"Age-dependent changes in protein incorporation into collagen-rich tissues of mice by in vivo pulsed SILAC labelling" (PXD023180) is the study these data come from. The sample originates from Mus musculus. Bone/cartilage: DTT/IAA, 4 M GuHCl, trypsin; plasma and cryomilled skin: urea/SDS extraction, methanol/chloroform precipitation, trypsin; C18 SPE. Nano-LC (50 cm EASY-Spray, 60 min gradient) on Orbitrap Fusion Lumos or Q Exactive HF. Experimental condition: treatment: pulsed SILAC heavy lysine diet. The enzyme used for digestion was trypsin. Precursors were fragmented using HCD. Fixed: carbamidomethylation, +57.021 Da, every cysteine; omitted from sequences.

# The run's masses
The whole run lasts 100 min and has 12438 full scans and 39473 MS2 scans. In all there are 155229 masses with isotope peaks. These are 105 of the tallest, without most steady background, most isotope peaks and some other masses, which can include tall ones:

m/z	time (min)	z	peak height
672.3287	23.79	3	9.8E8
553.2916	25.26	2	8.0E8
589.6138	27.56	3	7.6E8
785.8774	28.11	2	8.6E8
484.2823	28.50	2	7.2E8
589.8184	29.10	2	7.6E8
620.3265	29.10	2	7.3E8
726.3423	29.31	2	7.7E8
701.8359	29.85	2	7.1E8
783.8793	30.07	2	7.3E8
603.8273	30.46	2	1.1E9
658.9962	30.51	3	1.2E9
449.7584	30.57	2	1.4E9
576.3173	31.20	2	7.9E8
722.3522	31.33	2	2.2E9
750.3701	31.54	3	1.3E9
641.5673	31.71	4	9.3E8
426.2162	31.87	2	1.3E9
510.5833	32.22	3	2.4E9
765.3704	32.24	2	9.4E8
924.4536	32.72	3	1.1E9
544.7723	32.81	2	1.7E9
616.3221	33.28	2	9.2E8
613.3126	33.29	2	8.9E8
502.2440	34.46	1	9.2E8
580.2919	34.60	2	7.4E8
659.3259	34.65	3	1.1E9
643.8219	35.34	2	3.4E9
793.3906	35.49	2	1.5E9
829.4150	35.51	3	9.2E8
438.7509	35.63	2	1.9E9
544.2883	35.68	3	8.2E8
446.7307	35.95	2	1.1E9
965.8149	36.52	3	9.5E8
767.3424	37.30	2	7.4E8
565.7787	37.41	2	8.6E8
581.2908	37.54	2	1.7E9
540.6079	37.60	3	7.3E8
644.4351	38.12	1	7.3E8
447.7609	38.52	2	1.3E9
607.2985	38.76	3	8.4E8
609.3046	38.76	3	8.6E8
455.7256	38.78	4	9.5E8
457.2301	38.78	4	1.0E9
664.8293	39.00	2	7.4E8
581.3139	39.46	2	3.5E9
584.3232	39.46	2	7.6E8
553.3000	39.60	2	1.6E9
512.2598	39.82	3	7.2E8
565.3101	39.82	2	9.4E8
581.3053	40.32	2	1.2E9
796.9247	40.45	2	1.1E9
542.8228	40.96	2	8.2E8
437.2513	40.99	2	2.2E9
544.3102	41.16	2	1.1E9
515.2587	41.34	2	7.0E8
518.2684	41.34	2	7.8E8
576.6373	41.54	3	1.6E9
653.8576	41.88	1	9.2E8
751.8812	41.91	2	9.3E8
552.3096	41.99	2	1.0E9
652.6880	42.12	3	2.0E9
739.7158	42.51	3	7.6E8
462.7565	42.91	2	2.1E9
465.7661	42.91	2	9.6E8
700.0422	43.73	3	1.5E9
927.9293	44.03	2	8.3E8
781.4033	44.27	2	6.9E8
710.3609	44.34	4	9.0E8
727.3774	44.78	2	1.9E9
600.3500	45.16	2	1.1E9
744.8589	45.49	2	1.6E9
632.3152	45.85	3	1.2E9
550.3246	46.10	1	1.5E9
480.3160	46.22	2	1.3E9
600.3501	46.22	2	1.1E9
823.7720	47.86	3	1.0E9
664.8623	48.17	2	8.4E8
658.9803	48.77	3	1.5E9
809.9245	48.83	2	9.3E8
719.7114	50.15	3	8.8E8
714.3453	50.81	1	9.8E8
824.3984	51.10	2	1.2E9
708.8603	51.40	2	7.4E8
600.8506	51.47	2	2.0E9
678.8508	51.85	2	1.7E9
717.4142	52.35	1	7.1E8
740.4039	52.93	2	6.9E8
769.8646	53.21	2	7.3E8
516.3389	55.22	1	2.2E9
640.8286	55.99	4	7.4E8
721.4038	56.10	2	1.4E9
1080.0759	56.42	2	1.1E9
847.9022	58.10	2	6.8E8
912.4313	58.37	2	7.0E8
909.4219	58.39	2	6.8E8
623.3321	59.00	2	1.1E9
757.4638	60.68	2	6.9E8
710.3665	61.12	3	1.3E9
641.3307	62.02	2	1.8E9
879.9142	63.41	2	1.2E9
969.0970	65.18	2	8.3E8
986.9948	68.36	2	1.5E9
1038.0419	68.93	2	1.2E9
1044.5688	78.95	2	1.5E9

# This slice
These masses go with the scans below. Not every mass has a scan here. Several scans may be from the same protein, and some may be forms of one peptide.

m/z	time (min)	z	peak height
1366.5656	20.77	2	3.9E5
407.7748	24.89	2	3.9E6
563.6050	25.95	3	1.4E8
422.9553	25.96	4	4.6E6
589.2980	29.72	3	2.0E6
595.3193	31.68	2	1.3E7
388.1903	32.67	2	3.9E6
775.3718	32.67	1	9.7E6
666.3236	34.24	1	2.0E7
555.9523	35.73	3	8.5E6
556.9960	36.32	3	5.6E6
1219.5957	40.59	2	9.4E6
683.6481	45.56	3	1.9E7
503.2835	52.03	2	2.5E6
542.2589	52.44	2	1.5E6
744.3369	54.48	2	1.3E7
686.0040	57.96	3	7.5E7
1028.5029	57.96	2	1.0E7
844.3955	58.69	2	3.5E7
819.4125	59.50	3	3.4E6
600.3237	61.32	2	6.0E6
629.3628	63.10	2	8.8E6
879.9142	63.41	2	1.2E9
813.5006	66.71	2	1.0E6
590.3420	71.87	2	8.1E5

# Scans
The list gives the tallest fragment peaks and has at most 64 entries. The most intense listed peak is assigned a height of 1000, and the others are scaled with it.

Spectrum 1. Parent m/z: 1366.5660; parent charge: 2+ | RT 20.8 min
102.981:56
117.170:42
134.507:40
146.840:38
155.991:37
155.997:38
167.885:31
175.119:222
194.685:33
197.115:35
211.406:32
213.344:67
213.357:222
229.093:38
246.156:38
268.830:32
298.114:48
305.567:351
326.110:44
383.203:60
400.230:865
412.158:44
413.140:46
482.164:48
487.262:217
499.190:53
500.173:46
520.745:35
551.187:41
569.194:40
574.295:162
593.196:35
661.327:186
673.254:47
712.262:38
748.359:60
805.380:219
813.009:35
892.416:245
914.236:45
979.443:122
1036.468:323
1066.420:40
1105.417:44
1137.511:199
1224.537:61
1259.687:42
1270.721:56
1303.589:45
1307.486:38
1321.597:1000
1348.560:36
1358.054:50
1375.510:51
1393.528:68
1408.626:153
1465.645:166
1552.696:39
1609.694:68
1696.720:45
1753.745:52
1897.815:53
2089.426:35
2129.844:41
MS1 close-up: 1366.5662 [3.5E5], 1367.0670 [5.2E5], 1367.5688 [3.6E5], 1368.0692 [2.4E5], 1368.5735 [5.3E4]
Interpretation: GGGGNSSSSGSGSGSGSGSPSTGSSGSSSSPGAR
P(correct): 99%
From: Aspartate-beta-hydroxylase (Asph, A2AL78)
Peak assignments:
y1	175.12
b4	229.09
y2	246.16
b5-NH3	326.11
y4-NH3	383.20
y4	400.23
b6-H2O	412.16
b6-NH3	413.14
y5	487.26
b7-H2O	499.19
b7-NH3	500.17
y6	574.30
y7	661.33
b9-H2O	673.25
y8	748.36
y9	805.38
y10	892.42
y11	979.44
y12	1036.47
b15-H2O	1105.42
y13	1137.51
y14	1224.54
y15-H2O	1303.59
y15	1321.60
p-NH3++	1358.05
b19-H2O	1393.53
y16	1408.63
y17	1465.65
y18	1552.70
y19	1609.69
y20	1696.72
y21	1753.75
y23	1897.82

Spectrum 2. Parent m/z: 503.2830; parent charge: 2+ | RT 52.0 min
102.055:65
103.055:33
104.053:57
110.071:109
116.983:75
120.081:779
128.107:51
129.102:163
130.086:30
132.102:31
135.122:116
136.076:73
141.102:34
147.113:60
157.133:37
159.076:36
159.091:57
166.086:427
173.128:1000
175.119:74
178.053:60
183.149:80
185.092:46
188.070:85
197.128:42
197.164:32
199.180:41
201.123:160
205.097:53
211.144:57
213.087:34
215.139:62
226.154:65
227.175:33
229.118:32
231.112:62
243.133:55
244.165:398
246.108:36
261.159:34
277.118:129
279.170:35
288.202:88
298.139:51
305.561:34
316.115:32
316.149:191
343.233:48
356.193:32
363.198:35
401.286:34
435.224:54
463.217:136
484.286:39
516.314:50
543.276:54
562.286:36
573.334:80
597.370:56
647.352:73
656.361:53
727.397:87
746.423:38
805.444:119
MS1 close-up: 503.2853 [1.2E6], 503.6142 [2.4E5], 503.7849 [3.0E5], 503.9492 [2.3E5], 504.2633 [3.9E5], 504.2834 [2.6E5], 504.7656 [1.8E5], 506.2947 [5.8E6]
Interpretation: SISDLFVPK
P(correct): 95%
From: Rab GDP dissociation inhibitor beta (Gdi2, Q61598)
Peak assignments:
imm(F)	120.08
y1-H2O	129.10
y1-NH3	130.09
y1	147.11
a2	173.13
internal VP	197.13
b2	201.12
y2-H2O	226.15
internal DL	229.12
y2	244.17
internal LF	261.16
internal ISD-H2O	298.14
internal ISD	316.15
y3	343.23
internal SDLF	463.22
y7	805.44

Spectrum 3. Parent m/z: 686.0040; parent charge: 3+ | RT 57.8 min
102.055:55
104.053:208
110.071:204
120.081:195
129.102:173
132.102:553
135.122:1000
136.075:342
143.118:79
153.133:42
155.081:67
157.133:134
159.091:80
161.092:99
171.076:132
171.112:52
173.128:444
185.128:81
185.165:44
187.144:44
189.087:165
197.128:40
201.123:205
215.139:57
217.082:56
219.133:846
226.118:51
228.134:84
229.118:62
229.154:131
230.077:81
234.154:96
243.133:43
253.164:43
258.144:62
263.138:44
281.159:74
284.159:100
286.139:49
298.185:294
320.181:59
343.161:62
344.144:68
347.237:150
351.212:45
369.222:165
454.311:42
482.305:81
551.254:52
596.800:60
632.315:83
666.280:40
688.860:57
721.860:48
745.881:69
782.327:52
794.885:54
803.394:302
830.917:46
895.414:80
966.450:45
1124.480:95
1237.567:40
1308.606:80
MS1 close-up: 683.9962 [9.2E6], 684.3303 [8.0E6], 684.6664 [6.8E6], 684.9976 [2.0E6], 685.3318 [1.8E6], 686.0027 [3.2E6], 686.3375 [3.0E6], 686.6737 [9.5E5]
Interpretation: YK[Label:13C(6)]AISEELDHALNDMTSI
P(correct): 99%
From: Tropomyosin alpha-1 chain (Tpm1, P58771)
Peak assignments:
imm(E)	102.06
imm(M)	104.05
imm(H)	110.07
y1	132.10
imm(Y)	136.08
internal AI-CO	157.13
internal TS-CO	161.09
internal TS-H2O	171.08
internal AI	185.13
internal TS	189.09
y2-H2O	201.12
internal EL-CO	215.14
internal SE	217.08
y2	219.13
internal LN	228.13
internal LD	229.12
internal ND	230.08
internal EL	243.13
b2-NH3	281.16
b2	298.19
y3	320.18
internal LND	343.16
b3-H2O	351.21
b3	369.22
a4	454.31
b4	482.31
b10++	596.80
b11++	632.32
b12++	688.86
b13++	745.88
b14-NH3++	794.89
b14++	803.39

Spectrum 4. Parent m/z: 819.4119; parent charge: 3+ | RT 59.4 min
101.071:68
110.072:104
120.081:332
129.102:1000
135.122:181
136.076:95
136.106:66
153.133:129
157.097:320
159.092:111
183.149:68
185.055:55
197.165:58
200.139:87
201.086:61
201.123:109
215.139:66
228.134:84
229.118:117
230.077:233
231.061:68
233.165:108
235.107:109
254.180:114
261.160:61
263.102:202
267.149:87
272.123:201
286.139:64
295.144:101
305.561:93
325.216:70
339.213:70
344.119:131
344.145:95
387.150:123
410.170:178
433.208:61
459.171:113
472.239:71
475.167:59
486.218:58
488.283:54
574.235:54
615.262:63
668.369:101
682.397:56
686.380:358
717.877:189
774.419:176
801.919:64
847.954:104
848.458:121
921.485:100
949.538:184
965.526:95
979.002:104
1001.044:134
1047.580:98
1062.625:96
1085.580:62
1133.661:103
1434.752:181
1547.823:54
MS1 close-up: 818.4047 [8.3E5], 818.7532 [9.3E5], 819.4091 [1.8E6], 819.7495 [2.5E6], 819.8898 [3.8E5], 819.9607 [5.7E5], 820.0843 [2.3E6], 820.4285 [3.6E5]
Interpretation: GVDDLDFFIGDEAIEK[Label:13C(6)]PTYATK[Label:13C(6)]
P(correct): 99%
From: Actin-related protein 3 (Actr3, Q99JY9)
Peak assignments:
imm(F)	120.08
a2	129.10
y1-H2O	135.12
imm(Y)	136.08
y1-NH3	136.11
y1	153.13
b2	157.10
internal EA	201.09
internal DL-CO	201.12
internal DL	229.12
internal DD	231.06
internal FI-CO	233.17
internal YA	235.11
y2	254.18
internal FI	261.16
internal DF	263.10
internal FF-CO	267.15
b3	272.12
internal IGD	286.14
internal FF	295.14
y3	325.22
internal DDL	344.15
b4	387.15
internal DFF	410.17
internal FIGD	433.21
internal DDLD	459.17
y4	488.28
b6	615.26
y6-H2O	668.37
y6	686.38
y13++	717.88
y14++	774.42
y15++	847.95
y15++ isotope	848.46
y16++	921.49
y8	949.54
y17++	979.00
y9	1062.63
y10	1133.66
y13	1434.75
y14	1547.82

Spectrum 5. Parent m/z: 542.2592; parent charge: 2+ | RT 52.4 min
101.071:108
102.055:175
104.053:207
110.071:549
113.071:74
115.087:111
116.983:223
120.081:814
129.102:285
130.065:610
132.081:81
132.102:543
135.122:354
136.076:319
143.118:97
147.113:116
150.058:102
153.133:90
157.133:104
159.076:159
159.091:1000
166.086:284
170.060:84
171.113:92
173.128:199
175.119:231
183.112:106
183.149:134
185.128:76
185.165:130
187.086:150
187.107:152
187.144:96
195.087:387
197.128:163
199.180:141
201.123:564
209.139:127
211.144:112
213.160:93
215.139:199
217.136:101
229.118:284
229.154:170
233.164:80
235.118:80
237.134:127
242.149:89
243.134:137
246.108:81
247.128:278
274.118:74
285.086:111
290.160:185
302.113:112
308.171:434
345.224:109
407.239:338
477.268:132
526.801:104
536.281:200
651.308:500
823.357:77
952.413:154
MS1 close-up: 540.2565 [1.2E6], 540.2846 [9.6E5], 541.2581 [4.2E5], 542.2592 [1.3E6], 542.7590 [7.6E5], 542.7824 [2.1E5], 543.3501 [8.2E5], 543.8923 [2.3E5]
Interpretation: HGIVEDWDL
P(correct): 99%
From: Actin-related protein 3 (Actr3, Q99JY9) (or a close relative)
Peak assignments:
imm(E)	102.06
imm(H)	110.07
y1	132.10
imm(W)	159.09
b2	195.09
y2-H2O	229.12
y2	247.13
b3-H2O	290.16
b3	308.17
b4	407.24
b5	536.28
b6	651.31
b8	952.41

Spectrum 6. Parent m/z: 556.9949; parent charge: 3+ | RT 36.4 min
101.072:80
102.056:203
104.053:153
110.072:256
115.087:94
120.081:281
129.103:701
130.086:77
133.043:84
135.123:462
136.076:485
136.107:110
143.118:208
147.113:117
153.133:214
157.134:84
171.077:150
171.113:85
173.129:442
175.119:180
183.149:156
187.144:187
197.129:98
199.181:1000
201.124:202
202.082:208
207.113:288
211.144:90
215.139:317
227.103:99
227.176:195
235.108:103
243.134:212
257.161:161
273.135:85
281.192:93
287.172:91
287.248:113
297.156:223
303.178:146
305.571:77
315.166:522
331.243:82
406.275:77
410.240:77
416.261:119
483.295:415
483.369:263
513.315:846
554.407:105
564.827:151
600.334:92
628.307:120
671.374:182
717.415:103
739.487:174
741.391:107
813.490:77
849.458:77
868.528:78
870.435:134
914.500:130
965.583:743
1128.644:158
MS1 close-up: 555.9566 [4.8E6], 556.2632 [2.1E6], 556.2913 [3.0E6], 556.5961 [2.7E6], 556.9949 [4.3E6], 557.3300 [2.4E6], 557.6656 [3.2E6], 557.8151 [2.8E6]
Interpretation: LINSLYPEGQAPVK[Label:13C(6)]K[Label:13C(6)]
P(correct): 99%
From: Transgelin-2 (Tagln2, Q9WVA4)
Peak assignments:
imm(Q)	101.07
imm(E)	102.06
y1-H2O	135.12
imm(Y)	136.08
y1-NH3	136.11
y1	153.13
a2	199.18
b2	227.18
y2	287.25
internal QAP	297.16
internal INS	315.17
internal PVK[Label:13C(6)]	331.24
b4-H2O	410.24
y9++	483.30
y4	483.37
y5	554.41
y10++	564.83
y7	739.49
y8	868.53
y9	965.58
y10	1128.64

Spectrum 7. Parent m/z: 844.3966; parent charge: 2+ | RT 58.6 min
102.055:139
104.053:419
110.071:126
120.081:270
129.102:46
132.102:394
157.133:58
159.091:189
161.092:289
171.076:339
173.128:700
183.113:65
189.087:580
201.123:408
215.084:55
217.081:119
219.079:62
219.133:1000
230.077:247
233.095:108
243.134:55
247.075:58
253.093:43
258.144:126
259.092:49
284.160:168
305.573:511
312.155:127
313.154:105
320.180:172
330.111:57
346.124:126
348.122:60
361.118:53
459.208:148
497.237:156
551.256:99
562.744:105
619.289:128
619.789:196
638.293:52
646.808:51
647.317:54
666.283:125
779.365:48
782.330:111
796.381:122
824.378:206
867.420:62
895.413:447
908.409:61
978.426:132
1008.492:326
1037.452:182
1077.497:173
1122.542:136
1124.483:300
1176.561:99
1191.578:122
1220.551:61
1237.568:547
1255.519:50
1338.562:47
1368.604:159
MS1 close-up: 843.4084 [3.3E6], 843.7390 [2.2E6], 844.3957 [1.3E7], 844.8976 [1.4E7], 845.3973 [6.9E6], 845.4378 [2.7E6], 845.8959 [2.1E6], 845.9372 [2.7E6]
Against scan 3, the neutral mass is about 368.21 Da lighter. Shared peaks include scan 3's y1, y2 and y3. Shifted by that mass, divided by the ion's charge: that scan's b14++ to 619.29 (b11++ here).
Interpretation: ISEELDHALNDMTSI
P(correct): 99%
From: Tropomyosin alpha-1 chain (Tpm1, P58771)
Peak assignments:
imm(E)	102.06
imm(M)	104.05
imm(H)	110.07
y1	132.10
internal TS-CO	161.09
internal TS-H2O	171.08
a2	173.13
b2-H2O	183.11
internal TS	189.09
b2	201.12
internal MT-H2O	215.08
internal SE	217.08
internal DM-CO	219.08
y2	219.13
internal ND	230.08
internal MT	233.10
internal EL	243.13
internal DM	247.08
internal DH	253.09
internal EE	259.09
b3-H2O	312.16
y3	320.18
internal DMT-H2O	330.11
internal SEE	346.12
internal DMT	348.12
internal NDM	361.12
b4	459.21
b11++	619.29
a7	796.38
b7	824.38
a8	867.42
b8	895.41
b9	1008.49
b10	1122.54
b11-NH3	1220.55
b11	1237.57
b12	1368.60

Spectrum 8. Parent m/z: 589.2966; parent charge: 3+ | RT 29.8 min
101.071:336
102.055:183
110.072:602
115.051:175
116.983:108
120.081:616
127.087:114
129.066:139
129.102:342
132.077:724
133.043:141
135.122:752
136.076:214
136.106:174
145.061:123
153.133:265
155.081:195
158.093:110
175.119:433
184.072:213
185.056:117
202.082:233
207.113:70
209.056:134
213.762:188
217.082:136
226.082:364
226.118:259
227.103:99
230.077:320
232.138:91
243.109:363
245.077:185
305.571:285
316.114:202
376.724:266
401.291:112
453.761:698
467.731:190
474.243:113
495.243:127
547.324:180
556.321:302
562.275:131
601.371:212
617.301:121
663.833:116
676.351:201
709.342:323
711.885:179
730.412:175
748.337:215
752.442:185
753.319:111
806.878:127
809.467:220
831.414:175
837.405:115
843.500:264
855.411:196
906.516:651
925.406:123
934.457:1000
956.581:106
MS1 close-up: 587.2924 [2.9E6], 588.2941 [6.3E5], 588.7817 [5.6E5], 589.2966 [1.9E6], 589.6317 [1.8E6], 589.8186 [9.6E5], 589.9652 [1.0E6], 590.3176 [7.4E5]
Interpretation: NDNAEEHLLEAENK[Label:13C(6)]K[Label:13C(6)]
P(correct): 99%
From: B-cell receptor-associated protein 29 (Bcap29, Q61334)
Peak assignments:
imm(E)	102.06
imm(H)	110.07
y1-H2O	135.12
y1-NH3	136.11
y1	153.13
a2	202.08
b2	230.08
y3	401.29
y9++	547.32
y5	601.37
y12++	711.89
y6	730.41
y7	843.50
y8	956.58

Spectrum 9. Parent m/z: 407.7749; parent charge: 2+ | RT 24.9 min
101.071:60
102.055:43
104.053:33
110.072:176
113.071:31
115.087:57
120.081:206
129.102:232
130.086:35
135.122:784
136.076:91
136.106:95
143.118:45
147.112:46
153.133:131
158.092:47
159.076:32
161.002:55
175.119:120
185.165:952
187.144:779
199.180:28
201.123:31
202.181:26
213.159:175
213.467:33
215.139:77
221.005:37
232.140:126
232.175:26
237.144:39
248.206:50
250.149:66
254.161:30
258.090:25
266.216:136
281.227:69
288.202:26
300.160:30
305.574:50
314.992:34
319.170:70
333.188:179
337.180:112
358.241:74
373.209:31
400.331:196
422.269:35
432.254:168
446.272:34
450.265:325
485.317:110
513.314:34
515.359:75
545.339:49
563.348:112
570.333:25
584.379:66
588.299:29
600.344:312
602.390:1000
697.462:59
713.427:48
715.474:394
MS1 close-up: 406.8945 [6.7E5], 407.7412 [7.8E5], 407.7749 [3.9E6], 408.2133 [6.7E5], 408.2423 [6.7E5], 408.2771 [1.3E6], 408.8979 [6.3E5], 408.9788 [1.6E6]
Interpretation: VLSDK[Label:13C(6)]LK[Label:13C(6)]
P(correct): 99%
From: Tropomyosin alpha-1 chain (Tpm1, P58771)
Peak assignments:
y1-H2O	135.12
y1-NH3	136.11
y1	153.13
a2	185.17
b2	213.16
y2-H2O	248.21
y2	266.22
internal SDK[Label:13C(6)]-H2O	319.17
internal SDK[Label:13C(6)]	337.18
y6++	358.24
y3	400.33
internal LSDK[Label:13C(6)]	450.27
y4	515.36
y5-H2O	584.38
y5	602.39
y6-H2O	697.46
y6	715.47

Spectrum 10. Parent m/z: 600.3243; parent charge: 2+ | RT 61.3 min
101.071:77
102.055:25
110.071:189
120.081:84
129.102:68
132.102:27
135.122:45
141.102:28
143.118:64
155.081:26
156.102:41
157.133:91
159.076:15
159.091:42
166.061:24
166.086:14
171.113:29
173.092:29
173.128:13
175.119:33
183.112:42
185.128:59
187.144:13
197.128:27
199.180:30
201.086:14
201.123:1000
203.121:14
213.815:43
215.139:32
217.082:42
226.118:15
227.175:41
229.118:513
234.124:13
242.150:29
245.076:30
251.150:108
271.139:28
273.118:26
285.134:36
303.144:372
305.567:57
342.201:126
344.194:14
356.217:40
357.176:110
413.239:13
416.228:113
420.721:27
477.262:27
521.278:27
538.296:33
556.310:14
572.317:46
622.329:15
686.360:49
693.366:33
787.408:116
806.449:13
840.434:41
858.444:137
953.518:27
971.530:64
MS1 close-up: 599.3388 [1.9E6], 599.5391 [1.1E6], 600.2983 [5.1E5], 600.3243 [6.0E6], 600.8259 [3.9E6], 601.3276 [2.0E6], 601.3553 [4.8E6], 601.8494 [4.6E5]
Interpretation: DILATNGVIHF
P(correct): 99%
From: Transforming growth factor-beta-induced protein ig-h3 (Tgfbi, P82198)
Peak assignments:
imm(H)	110.07
imm(F)	120.08
internal AT-H2O	155.08
internal LA-CO	157.13
y1	166.09
internal AT	173.09
internal LA	185.13
internal IL-CO	199.18
a2	201.12
internal IL	227.18
b2	229.12
internal IH	251.15
internal NGV	271.14
internal TNG	273.12
y2-H2O	285.13
y2	303.14
b3	342.20
b4	413.24
y3	416.23
y8-H2O++	420.72
y9-H2O++	477.26
y5	572.32
y6	686.36
y7	787.41
y8-H2O	840.43
y8	858.44
y9-H2O	953.52
y9	971.53

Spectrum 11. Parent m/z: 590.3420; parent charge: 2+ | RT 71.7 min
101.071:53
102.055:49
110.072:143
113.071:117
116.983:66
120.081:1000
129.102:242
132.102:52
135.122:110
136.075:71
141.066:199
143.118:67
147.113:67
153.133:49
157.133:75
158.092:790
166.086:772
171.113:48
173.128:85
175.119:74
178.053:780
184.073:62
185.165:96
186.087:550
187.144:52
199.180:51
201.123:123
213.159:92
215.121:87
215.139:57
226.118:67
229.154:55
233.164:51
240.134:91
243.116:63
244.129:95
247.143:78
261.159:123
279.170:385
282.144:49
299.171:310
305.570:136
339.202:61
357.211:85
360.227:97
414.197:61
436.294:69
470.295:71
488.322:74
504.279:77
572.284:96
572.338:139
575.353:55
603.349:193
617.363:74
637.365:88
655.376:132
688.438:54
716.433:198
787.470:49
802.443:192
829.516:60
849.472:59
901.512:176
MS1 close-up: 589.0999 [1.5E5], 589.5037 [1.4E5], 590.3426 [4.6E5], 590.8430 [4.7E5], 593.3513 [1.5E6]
Interpretation: NAIDKLFVLF
P(correct): 99%
From: Transaldolase (Taldo1, Q93092)
Peak assignments:
imm(F)	120.08
a2	158.09
y1	166.09
internal VL-CO	185.17
b2	186.09
internal VL	213.16
internal DK	244.13
internal FV	247.14
y2-H2O	261.16
y2	279.17
b3-NH3	282.14
b3	299.17
internal IDK	357.21
y3-H2O	360.23
b4	414.20
internal IDKL	470.30
internal KLFV	488.32
internal DKLF	504.28
b6-H2O	637.37
b6	655.38
b7	802.44
b8	901.51

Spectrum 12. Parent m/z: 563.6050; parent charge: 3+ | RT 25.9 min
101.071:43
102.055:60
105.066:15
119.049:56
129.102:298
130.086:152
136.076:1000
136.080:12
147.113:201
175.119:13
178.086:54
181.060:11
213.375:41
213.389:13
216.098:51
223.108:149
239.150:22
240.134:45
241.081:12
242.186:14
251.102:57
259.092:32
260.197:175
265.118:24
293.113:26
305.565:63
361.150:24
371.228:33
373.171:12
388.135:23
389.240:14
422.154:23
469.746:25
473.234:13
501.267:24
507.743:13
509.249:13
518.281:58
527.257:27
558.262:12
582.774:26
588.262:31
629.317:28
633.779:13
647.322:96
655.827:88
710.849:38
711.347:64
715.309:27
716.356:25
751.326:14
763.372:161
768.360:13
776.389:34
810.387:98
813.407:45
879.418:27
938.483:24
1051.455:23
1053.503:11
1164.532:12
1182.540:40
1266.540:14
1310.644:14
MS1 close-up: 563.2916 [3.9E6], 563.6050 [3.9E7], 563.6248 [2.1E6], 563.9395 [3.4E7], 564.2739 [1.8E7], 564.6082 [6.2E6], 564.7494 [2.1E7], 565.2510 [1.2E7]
Interpretation: YSQKEDKYEEEIK
P(correct): 99%
From: Tropomyosin alpha-1 chain (Tpm1, P58771) (or a close relative)
Peak assignments:
imm(Q)	101.07
imm(E)	102.06
y1-H2O	129.10
y1-NH3	130.09
imm(Y)	136.08
y1	147.11
internal SQ	216.10
a2	223.11
internal EE-H2O	241.08
y2-H2O	242.19
b2	251.10
internal EE	259.09
y2	260.20
internal YE-CO	265.12
internal YE	293.11
b3-H2O	361.15
y3-H2O	371.23
internal KED	373.17
internal EEE	388.14
y3	389.24
internal YEE	422.15
y7++	469.75
internal SQKE	473.23
internal KEDK	501.27
y12+++	509.25
y4	518.28
y8++	527.26
y9-H2O++	582.77
y5-H2O	629.32
y5	647.32
y10++	655.83
y11-H2O++	710.85
y11-NH3++	711.35
b11++	715.31
b6	751.33
y12++	763.37
y6	810.39
b7	879.42
y7	938.48
y8	1053.50
y9-H2O	1164.53
y10	1310.64

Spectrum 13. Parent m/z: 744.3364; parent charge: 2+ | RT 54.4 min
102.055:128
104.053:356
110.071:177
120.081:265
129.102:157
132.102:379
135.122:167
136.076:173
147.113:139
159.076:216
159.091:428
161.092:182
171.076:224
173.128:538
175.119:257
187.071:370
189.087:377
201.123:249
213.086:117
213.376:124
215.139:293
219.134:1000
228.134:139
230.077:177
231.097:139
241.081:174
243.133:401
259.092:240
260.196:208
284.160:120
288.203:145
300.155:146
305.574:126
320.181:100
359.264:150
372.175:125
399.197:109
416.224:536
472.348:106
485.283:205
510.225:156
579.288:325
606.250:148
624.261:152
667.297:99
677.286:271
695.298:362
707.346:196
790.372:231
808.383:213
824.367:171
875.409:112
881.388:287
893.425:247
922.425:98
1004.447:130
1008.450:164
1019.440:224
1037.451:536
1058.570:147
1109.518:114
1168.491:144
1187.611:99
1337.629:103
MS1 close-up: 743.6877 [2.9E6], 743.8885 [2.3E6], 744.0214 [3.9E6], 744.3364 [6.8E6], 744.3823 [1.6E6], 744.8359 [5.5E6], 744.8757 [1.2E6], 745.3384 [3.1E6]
Relative to scan 7, this peptide measures about 200.12 Da lighter. The peaks in common include scan 7's y1, y2 and y3. Shifted by that mass: scan 7's b4 to 259.09 (b2 here), b7 to 624.26 (b5 here), b8 to 695.30 (b6 here), b9 to 808.38 (b7 here), b10 to 922.43 (b8 here).
Interpretation: EELDHALNDMTSI
P(correct): 99%
From: Tropomyosin alpha-1 chain (Tpm1, P58771)
Peak assignments:
a1	102.06
imm(M)	104.05
imm(H)	110.07
y1	132.10
y2-H2O	201.12
y2	219.13
a2	231.10
b2-H2O	241.08
b2	259.09
y3	320.18
b3	372.18
b9-H2O++	510.23
b5-H2O	606.25
b5	624.26
b6-H2O	677.29
b6	695.30
b7-H2O	790.37
b7	808.38
b8	922.43
b9-H2O	1019.44
b9	1037.45
b10	1168.49

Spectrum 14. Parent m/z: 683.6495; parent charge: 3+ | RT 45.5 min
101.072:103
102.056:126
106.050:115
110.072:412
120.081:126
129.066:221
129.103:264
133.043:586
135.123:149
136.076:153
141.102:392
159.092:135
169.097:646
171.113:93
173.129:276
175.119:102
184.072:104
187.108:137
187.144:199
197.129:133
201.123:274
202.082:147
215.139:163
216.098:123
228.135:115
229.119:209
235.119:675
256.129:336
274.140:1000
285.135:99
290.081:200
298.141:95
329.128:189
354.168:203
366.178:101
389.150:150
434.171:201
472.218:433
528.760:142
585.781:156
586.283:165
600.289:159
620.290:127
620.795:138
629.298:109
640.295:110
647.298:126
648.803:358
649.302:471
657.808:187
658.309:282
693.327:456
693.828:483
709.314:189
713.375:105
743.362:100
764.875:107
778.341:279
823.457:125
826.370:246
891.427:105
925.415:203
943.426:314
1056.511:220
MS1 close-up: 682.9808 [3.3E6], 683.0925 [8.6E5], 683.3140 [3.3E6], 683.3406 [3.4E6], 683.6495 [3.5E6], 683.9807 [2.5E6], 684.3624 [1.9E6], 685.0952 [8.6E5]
Interpretation: HPHDIIDDINSWCSGVPS
P(correct): 90%
From: a variant or close relative of Large ribosomal subunit protein uL11 (Rpl12, P35979)
Peak assignments:
y1	106.05
imm(H)	110.07
imm(C(cam))	133.04
imm(W)	159.09
b2	235.12
b3-H2O	354.17
internal HDI	366.18
b8++	472.22
b9++	528.76
b10++	585.78
b10++ isotope	586.28
b5	600.29
b11-H2O++	620.29
b11-H2O++ isotope	620.80
b11++	629.30
b6	713.38
b8-H2O	925.42
b8	943.43
b9	1056.51

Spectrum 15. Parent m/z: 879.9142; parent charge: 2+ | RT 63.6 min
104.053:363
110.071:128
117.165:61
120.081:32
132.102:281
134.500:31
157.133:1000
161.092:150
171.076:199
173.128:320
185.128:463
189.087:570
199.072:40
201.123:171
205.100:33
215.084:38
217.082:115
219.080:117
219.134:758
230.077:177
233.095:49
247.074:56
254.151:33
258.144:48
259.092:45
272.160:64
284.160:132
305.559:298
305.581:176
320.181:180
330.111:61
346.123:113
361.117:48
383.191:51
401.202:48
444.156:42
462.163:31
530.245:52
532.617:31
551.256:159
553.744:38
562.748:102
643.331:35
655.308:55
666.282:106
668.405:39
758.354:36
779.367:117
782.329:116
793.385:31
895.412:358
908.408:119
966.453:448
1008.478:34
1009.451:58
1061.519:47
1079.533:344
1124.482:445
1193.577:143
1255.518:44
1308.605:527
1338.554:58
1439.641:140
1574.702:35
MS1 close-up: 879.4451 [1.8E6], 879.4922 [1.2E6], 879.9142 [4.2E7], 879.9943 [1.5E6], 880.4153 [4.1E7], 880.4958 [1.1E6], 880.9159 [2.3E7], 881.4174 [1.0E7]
Against scan 7, this peptide measures about 71.04 Da heavier. Shared peaks include scan 7's y1, y2 and y3. Moved by the same mass: scan 7's b2 to 272.16 (b3 here), b4 to 530.25 (b5 here), b7 to 895.41 (b8 here), b8 to 966.45 (b9 here), b9 to 1079.53 (b10 here).
Interpretation: AISEELDHALNDMTSI
P(correct): 99%
From: Tropomyosin alpha-1 chain (Tpm1, P58771)
Peak assignments:
imm(M)	104.05
imm(H)	110.07
y1	132.10
a2	157.13
internal TS-CO	161.09
internal TS-H2O	171.08
b2	185.13
internal TS	189.09
internal SE-H2O	199.07
y2-H2O	201.12
internal MT-CO	205.10
internal MT-H2O	215.08
internal SE	217.08
internal DM-CO	219.08
y2	219.13
internal ND	230.08
internal MT	233.10
internal DM	247.07
b3-H2O	254.15
internal EE	259.09
b3	272.16
y3	320.18
internal SEE	346.12
internal NDM	361.12
b4-H2O	383.19
b4	401.20
internal NDMT	462.16
b5	530.25
b6	643.33
b7	758.35
b8	895.41
b9	966.45
b10-H2O	1061.52
b10	1079.53
b11	1193.58
b12	1308.61
b13	1439.64
y14	1574.70

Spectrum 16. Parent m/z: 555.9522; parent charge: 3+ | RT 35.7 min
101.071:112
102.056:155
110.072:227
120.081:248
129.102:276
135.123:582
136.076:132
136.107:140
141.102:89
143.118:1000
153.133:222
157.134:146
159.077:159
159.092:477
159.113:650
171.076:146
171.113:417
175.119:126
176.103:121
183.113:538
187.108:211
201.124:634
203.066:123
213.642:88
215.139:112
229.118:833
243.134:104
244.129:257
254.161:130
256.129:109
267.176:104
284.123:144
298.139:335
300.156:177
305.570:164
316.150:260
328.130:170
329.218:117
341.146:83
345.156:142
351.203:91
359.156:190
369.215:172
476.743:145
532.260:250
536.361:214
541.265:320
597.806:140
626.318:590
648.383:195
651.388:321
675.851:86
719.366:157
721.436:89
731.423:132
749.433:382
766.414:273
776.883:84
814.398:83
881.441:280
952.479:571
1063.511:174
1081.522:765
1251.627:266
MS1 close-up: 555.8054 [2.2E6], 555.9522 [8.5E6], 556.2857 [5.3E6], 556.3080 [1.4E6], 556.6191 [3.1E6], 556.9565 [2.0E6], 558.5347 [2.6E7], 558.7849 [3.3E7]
Interpretation: no peptide assigned

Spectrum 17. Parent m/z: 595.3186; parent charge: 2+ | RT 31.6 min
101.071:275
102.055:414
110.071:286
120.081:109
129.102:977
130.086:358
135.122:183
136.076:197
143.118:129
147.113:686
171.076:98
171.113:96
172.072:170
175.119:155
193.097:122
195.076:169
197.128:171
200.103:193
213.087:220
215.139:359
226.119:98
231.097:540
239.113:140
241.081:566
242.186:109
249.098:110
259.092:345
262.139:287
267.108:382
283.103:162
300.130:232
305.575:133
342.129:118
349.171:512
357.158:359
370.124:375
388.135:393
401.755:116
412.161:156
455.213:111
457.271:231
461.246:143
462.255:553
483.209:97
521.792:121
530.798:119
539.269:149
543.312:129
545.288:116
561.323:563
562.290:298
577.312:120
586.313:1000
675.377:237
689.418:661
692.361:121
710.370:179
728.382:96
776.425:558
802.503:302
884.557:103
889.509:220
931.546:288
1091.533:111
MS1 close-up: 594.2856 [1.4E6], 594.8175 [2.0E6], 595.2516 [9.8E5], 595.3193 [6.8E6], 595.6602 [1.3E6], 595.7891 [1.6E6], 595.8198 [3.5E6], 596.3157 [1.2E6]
Interpretation: EEEIKVLSDK
P(correct): 99%
From: Tropomyosin alpha-1 chain (Tpm1, P58771)
Peak assignments:
a1	102.06
y1-H2O	129.10
y1-NH3	130.09
y1	147.11
a2	231.10
b2-H2O	241.08
internal IK	242.19
b2	259.09
y2	262.14
y3	349.17
b3-H2O	370.12
b3	388.14
y7++	401.76
y8-H2O++	457.27
y4	462.26
b4-H2O	483.21
y9-H2O++	521.79
y9++	530.80
y5-H2O	543.31
y5	561.32
p-H2O++	586.31
y6	689.42
b6-H2O	710.37
b6	728.38
y7	802.50
y8	931.55

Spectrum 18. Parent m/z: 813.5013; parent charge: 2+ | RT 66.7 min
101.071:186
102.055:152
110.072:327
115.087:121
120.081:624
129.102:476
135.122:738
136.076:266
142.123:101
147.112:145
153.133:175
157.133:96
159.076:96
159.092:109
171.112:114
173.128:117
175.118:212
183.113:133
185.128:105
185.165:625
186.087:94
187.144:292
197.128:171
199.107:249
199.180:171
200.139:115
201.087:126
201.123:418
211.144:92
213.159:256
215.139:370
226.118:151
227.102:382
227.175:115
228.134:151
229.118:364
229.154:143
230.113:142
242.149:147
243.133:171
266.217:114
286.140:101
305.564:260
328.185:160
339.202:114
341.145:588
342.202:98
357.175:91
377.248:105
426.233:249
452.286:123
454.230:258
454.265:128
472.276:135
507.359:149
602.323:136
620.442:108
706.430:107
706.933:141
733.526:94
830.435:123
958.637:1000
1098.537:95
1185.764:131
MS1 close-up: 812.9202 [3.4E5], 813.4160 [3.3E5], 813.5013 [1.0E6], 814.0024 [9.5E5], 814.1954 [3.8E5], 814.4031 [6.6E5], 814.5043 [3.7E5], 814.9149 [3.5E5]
Interpretation: ITPENLPQILLQLK[Label:13C(6)]
P(correct): 99%
From: Matrin-3 (Matr3, Q8K310)
Peak assignments:
imm(Q)	101.07
imm(E)	102.06
y1-H2O	135.12
y1	153.13
a2	187.14
b2-H2O	197.13
b2	215.14
y2	266.22
internal LPQ	339.20
internal PEN	341.15
internal ENL	357.18
y3-NH3	377.25
internal LPQI	452.29
internal PENL	454.23
y4	507.36
y5	620.44
y12++	706.43
y12++ isotope	706.93
y6	733.53
y8	958.64
y10	1185.76

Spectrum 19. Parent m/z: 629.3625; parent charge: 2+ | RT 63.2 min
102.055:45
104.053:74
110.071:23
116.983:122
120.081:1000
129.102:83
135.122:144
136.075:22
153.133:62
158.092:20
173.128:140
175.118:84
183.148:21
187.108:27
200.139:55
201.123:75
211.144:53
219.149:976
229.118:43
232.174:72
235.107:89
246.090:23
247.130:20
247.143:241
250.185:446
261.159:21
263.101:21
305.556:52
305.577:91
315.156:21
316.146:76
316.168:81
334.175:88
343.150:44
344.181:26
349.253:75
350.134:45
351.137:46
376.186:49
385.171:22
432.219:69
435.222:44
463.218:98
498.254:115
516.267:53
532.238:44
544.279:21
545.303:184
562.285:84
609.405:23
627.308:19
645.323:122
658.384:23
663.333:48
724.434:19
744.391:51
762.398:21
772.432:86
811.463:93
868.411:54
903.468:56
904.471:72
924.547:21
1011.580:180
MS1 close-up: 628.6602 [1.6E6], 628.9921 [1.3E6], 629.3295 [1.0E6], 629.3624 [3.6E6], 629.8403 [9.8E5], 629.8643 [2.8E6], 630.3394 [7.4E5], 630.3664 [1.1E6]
Interpretation: FVSISDLFVPK[Label:13C(6)]
P(correct): 99%
From: Rab GDP dissociation inhibitor beta (Gdi2, Q61598)
Peak assignments:
imm(F)	120.08
y1-H2O	135.12
y1	153.13
internal SI-CO	173.13
internal VS	187.11
internal SI	201.12
a2	219.15
internal DL	229.12
y2-H2O	232.17
b2	247.14
y2	250.19
internal LF	261.16
b3-H2O	316.17
b3	334.18
y3	349.25
internal DLF	376.19
internal SDLF	463.22
y5	609.41
y6	724.43
b7-H2O	744.39
b7	762.40
y7	811.46
y8	924.55
y9	1011.58

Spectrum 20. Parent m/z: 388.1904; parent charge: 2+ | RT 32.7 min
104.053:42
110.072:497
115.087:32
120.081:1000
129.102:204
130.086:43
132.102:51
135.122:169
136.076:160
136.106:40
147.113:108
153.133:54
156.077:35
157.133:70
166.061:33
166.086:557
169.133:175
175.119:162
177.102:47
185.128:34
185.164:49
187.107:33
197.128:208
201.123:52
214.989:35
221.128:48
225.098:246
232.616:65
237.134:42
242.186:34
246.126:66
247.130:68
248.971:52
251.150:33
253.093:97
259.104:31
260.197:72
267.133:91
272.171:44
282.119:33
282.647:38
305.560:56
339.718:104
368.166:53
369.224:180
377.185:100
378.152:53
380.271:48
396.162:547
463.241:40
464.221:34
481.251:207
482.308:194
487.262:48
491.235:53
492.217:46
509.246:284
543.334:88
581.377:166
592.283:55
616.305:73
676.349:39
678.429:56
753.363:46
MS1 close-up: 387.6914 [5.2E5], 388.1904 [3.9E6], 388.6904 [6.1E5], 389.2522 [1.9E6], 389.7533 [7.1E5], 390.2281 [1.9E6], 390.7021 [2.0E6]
Interpretation: HSGNITF
P(correct): 95%
From: Large ribosomal subunit protein uL11 (Rpl12, P35979)
Peak assignments:
imm(H)	110.07
imm(F)	120.08
y1	166.09
b2	225.10
internal SGN	259.10
y2	267.13
b3	282.12
a4	368.17
b4-H2O	378.15
b4	396.16
a5	481.25
b5-H2O	491.24
b5-NH3	492.22
b5	509.25
b6-H2O	592.28

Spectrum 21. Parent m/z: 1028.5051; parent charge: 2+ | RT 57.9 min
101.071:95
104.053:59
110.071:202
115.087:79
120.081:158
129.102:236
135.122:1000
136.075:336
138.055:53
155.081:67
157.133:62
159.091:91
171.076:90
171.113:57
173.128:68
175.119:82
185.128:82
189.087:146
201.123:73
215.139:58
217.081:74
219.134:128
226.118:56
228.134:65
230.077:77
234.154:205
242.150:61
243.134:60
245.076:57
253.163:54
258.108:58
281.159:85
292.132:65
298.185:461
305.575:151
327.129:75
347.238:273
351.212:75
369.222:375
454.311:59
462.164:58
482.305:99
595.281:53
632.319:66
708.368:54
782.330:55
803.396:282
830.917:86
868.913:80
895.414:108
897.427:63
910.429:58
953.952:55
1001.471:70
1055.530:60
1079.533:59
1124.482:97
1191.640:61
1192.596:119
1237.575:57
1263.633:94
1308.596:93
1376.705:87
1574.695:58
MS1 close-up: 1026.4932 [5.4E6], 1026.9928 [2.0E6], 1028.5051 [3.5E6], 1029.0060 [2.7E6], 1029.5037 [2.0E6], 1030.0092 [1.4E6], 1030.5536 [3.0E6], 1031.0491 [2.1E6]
The same neutral mass as scan 3, in a different charge state and at about the same time. The peaks in common include scan 3's b2, b3, b4, b11++, b14++ and y2.
Interpretation: YK[Label:13C(6)]AISEELDHALNDMTSI
P(correct): 99%
From: Tropomyosin alpha-1 chain (Tpm1, P58771)
Peak assignments:
imm(M)	104.05
imm(H)	110.07
imm(Y)	136.08
y2-H2O	201.12
y2	219.13
b2-NH3	281.16
b2	298.19
b3-H2O	351.21
b3	369.22
a4	454.31
internal NDMT	462.16
b4	482.31
b11++	632.32
b14++	803.40
b15++	868.91
b16-H2O++	910.43
b17-H2O++	953.95
y9	1001.47
b9	1055.53
b10	1192.60
b11	1263.63
b12	1376.71
y14	1574.70

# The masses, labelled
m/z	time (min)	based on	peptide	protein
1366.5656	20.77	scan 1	GGGGNSSSSGSGSGSGSGSPSTGSSGSSSSPGAR	Asph
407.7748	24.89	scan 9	VLSDK[Label:13C(6)]LK[Label:13C(6)]	Tpm1
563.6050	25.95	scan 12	YSQKEDKYEEEIK	Tpm1 (or a close relative)
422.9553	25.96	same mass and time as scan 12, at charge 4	YSQKEDKYEEEIK	Tpm1 (or a close relative)
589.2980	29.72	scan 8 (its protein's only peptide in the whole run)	NDNAEEHLLEAENK[Label:13C(6)]K[Label:13C(6)]	Bcap29 (rests on one peptide)
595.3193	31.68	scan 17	EEEIKVLSDK	Tpm1
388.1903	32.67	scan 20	HSGNITF	Rpl12
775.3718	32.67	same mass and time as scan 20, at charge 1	HSGNITF	Rpl12
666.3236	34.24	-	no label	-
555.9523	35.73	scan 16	no label	-
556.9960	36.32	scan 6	LINSLYPEGQAPVK[Label:13C(6)]K[Label:13C(6)]	Tagln2
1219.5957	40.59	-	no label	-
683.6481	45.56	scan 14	HPHDIIDDINSWCSGVPS	a variant or close relative of Rpl12
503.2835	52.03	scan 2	SISDLFVPK	Gdi2
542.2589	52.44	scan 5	HGIVEDWDL	Actr3 (or a close relative)
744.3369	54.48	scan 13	EELDHALNDMTSI	Tpm1
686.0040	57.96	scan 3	YK[Label:13C(6)]AISEELDHALNDMTSI	Tpm1
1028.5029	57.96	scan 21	YK[Label:13C(6)]AISEELDHALNDMTSI	Tpm1
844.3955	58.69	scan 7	ISEELDHALNDMTSI	Tpm1
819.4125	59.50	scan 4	GVDDLDFFIGDEAIEK[Label:13C(6)]PTYATK[Label:13C(6)]	Actr3
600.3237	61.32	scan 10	DILATNGVIHF	Tgfbi
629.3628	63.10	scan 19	FVSISDLFVPK[Label:13C(6)]	Gdi2
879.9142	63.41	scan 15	AISEELDHALNDMTSI	Tpm1
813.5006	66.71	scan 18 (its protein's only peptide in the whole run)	ITPENLPQILLQLK[Label:13C(6)]	Matr3 (rests on one peptide)
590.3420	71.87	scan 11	NAIDKLFVLF	Taldo1

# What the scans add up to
- Scans 2 and 19: 2 peptides of Rab GDP dissociation inhibitor beta (Gdi2, Q61598). These scans cover residues 380-390 of its 445 residues.
- Scans 3, 7, 9, 12, 13, 15, 17 and 21: 7 peptides of Tropomyosin alpha-1 chain (Tpm1, P58771). These scans cover residues 214-233 and 267-284 of its 284 residues. 1 of the peptides could also come from a close relative.
- Scans 4 and 5: 2 peptides of Actin-related protein 3 (Actr3, Q99JY9). These scans cover residues 54-75 and 80-88 of its 418 residues. 1 of the peptides could also come from a close relative.
- Scans 14 and 20: 2 peptides of Large ribosomal subunit protein uL11 (Rpl12, P35979) or of its close relatives.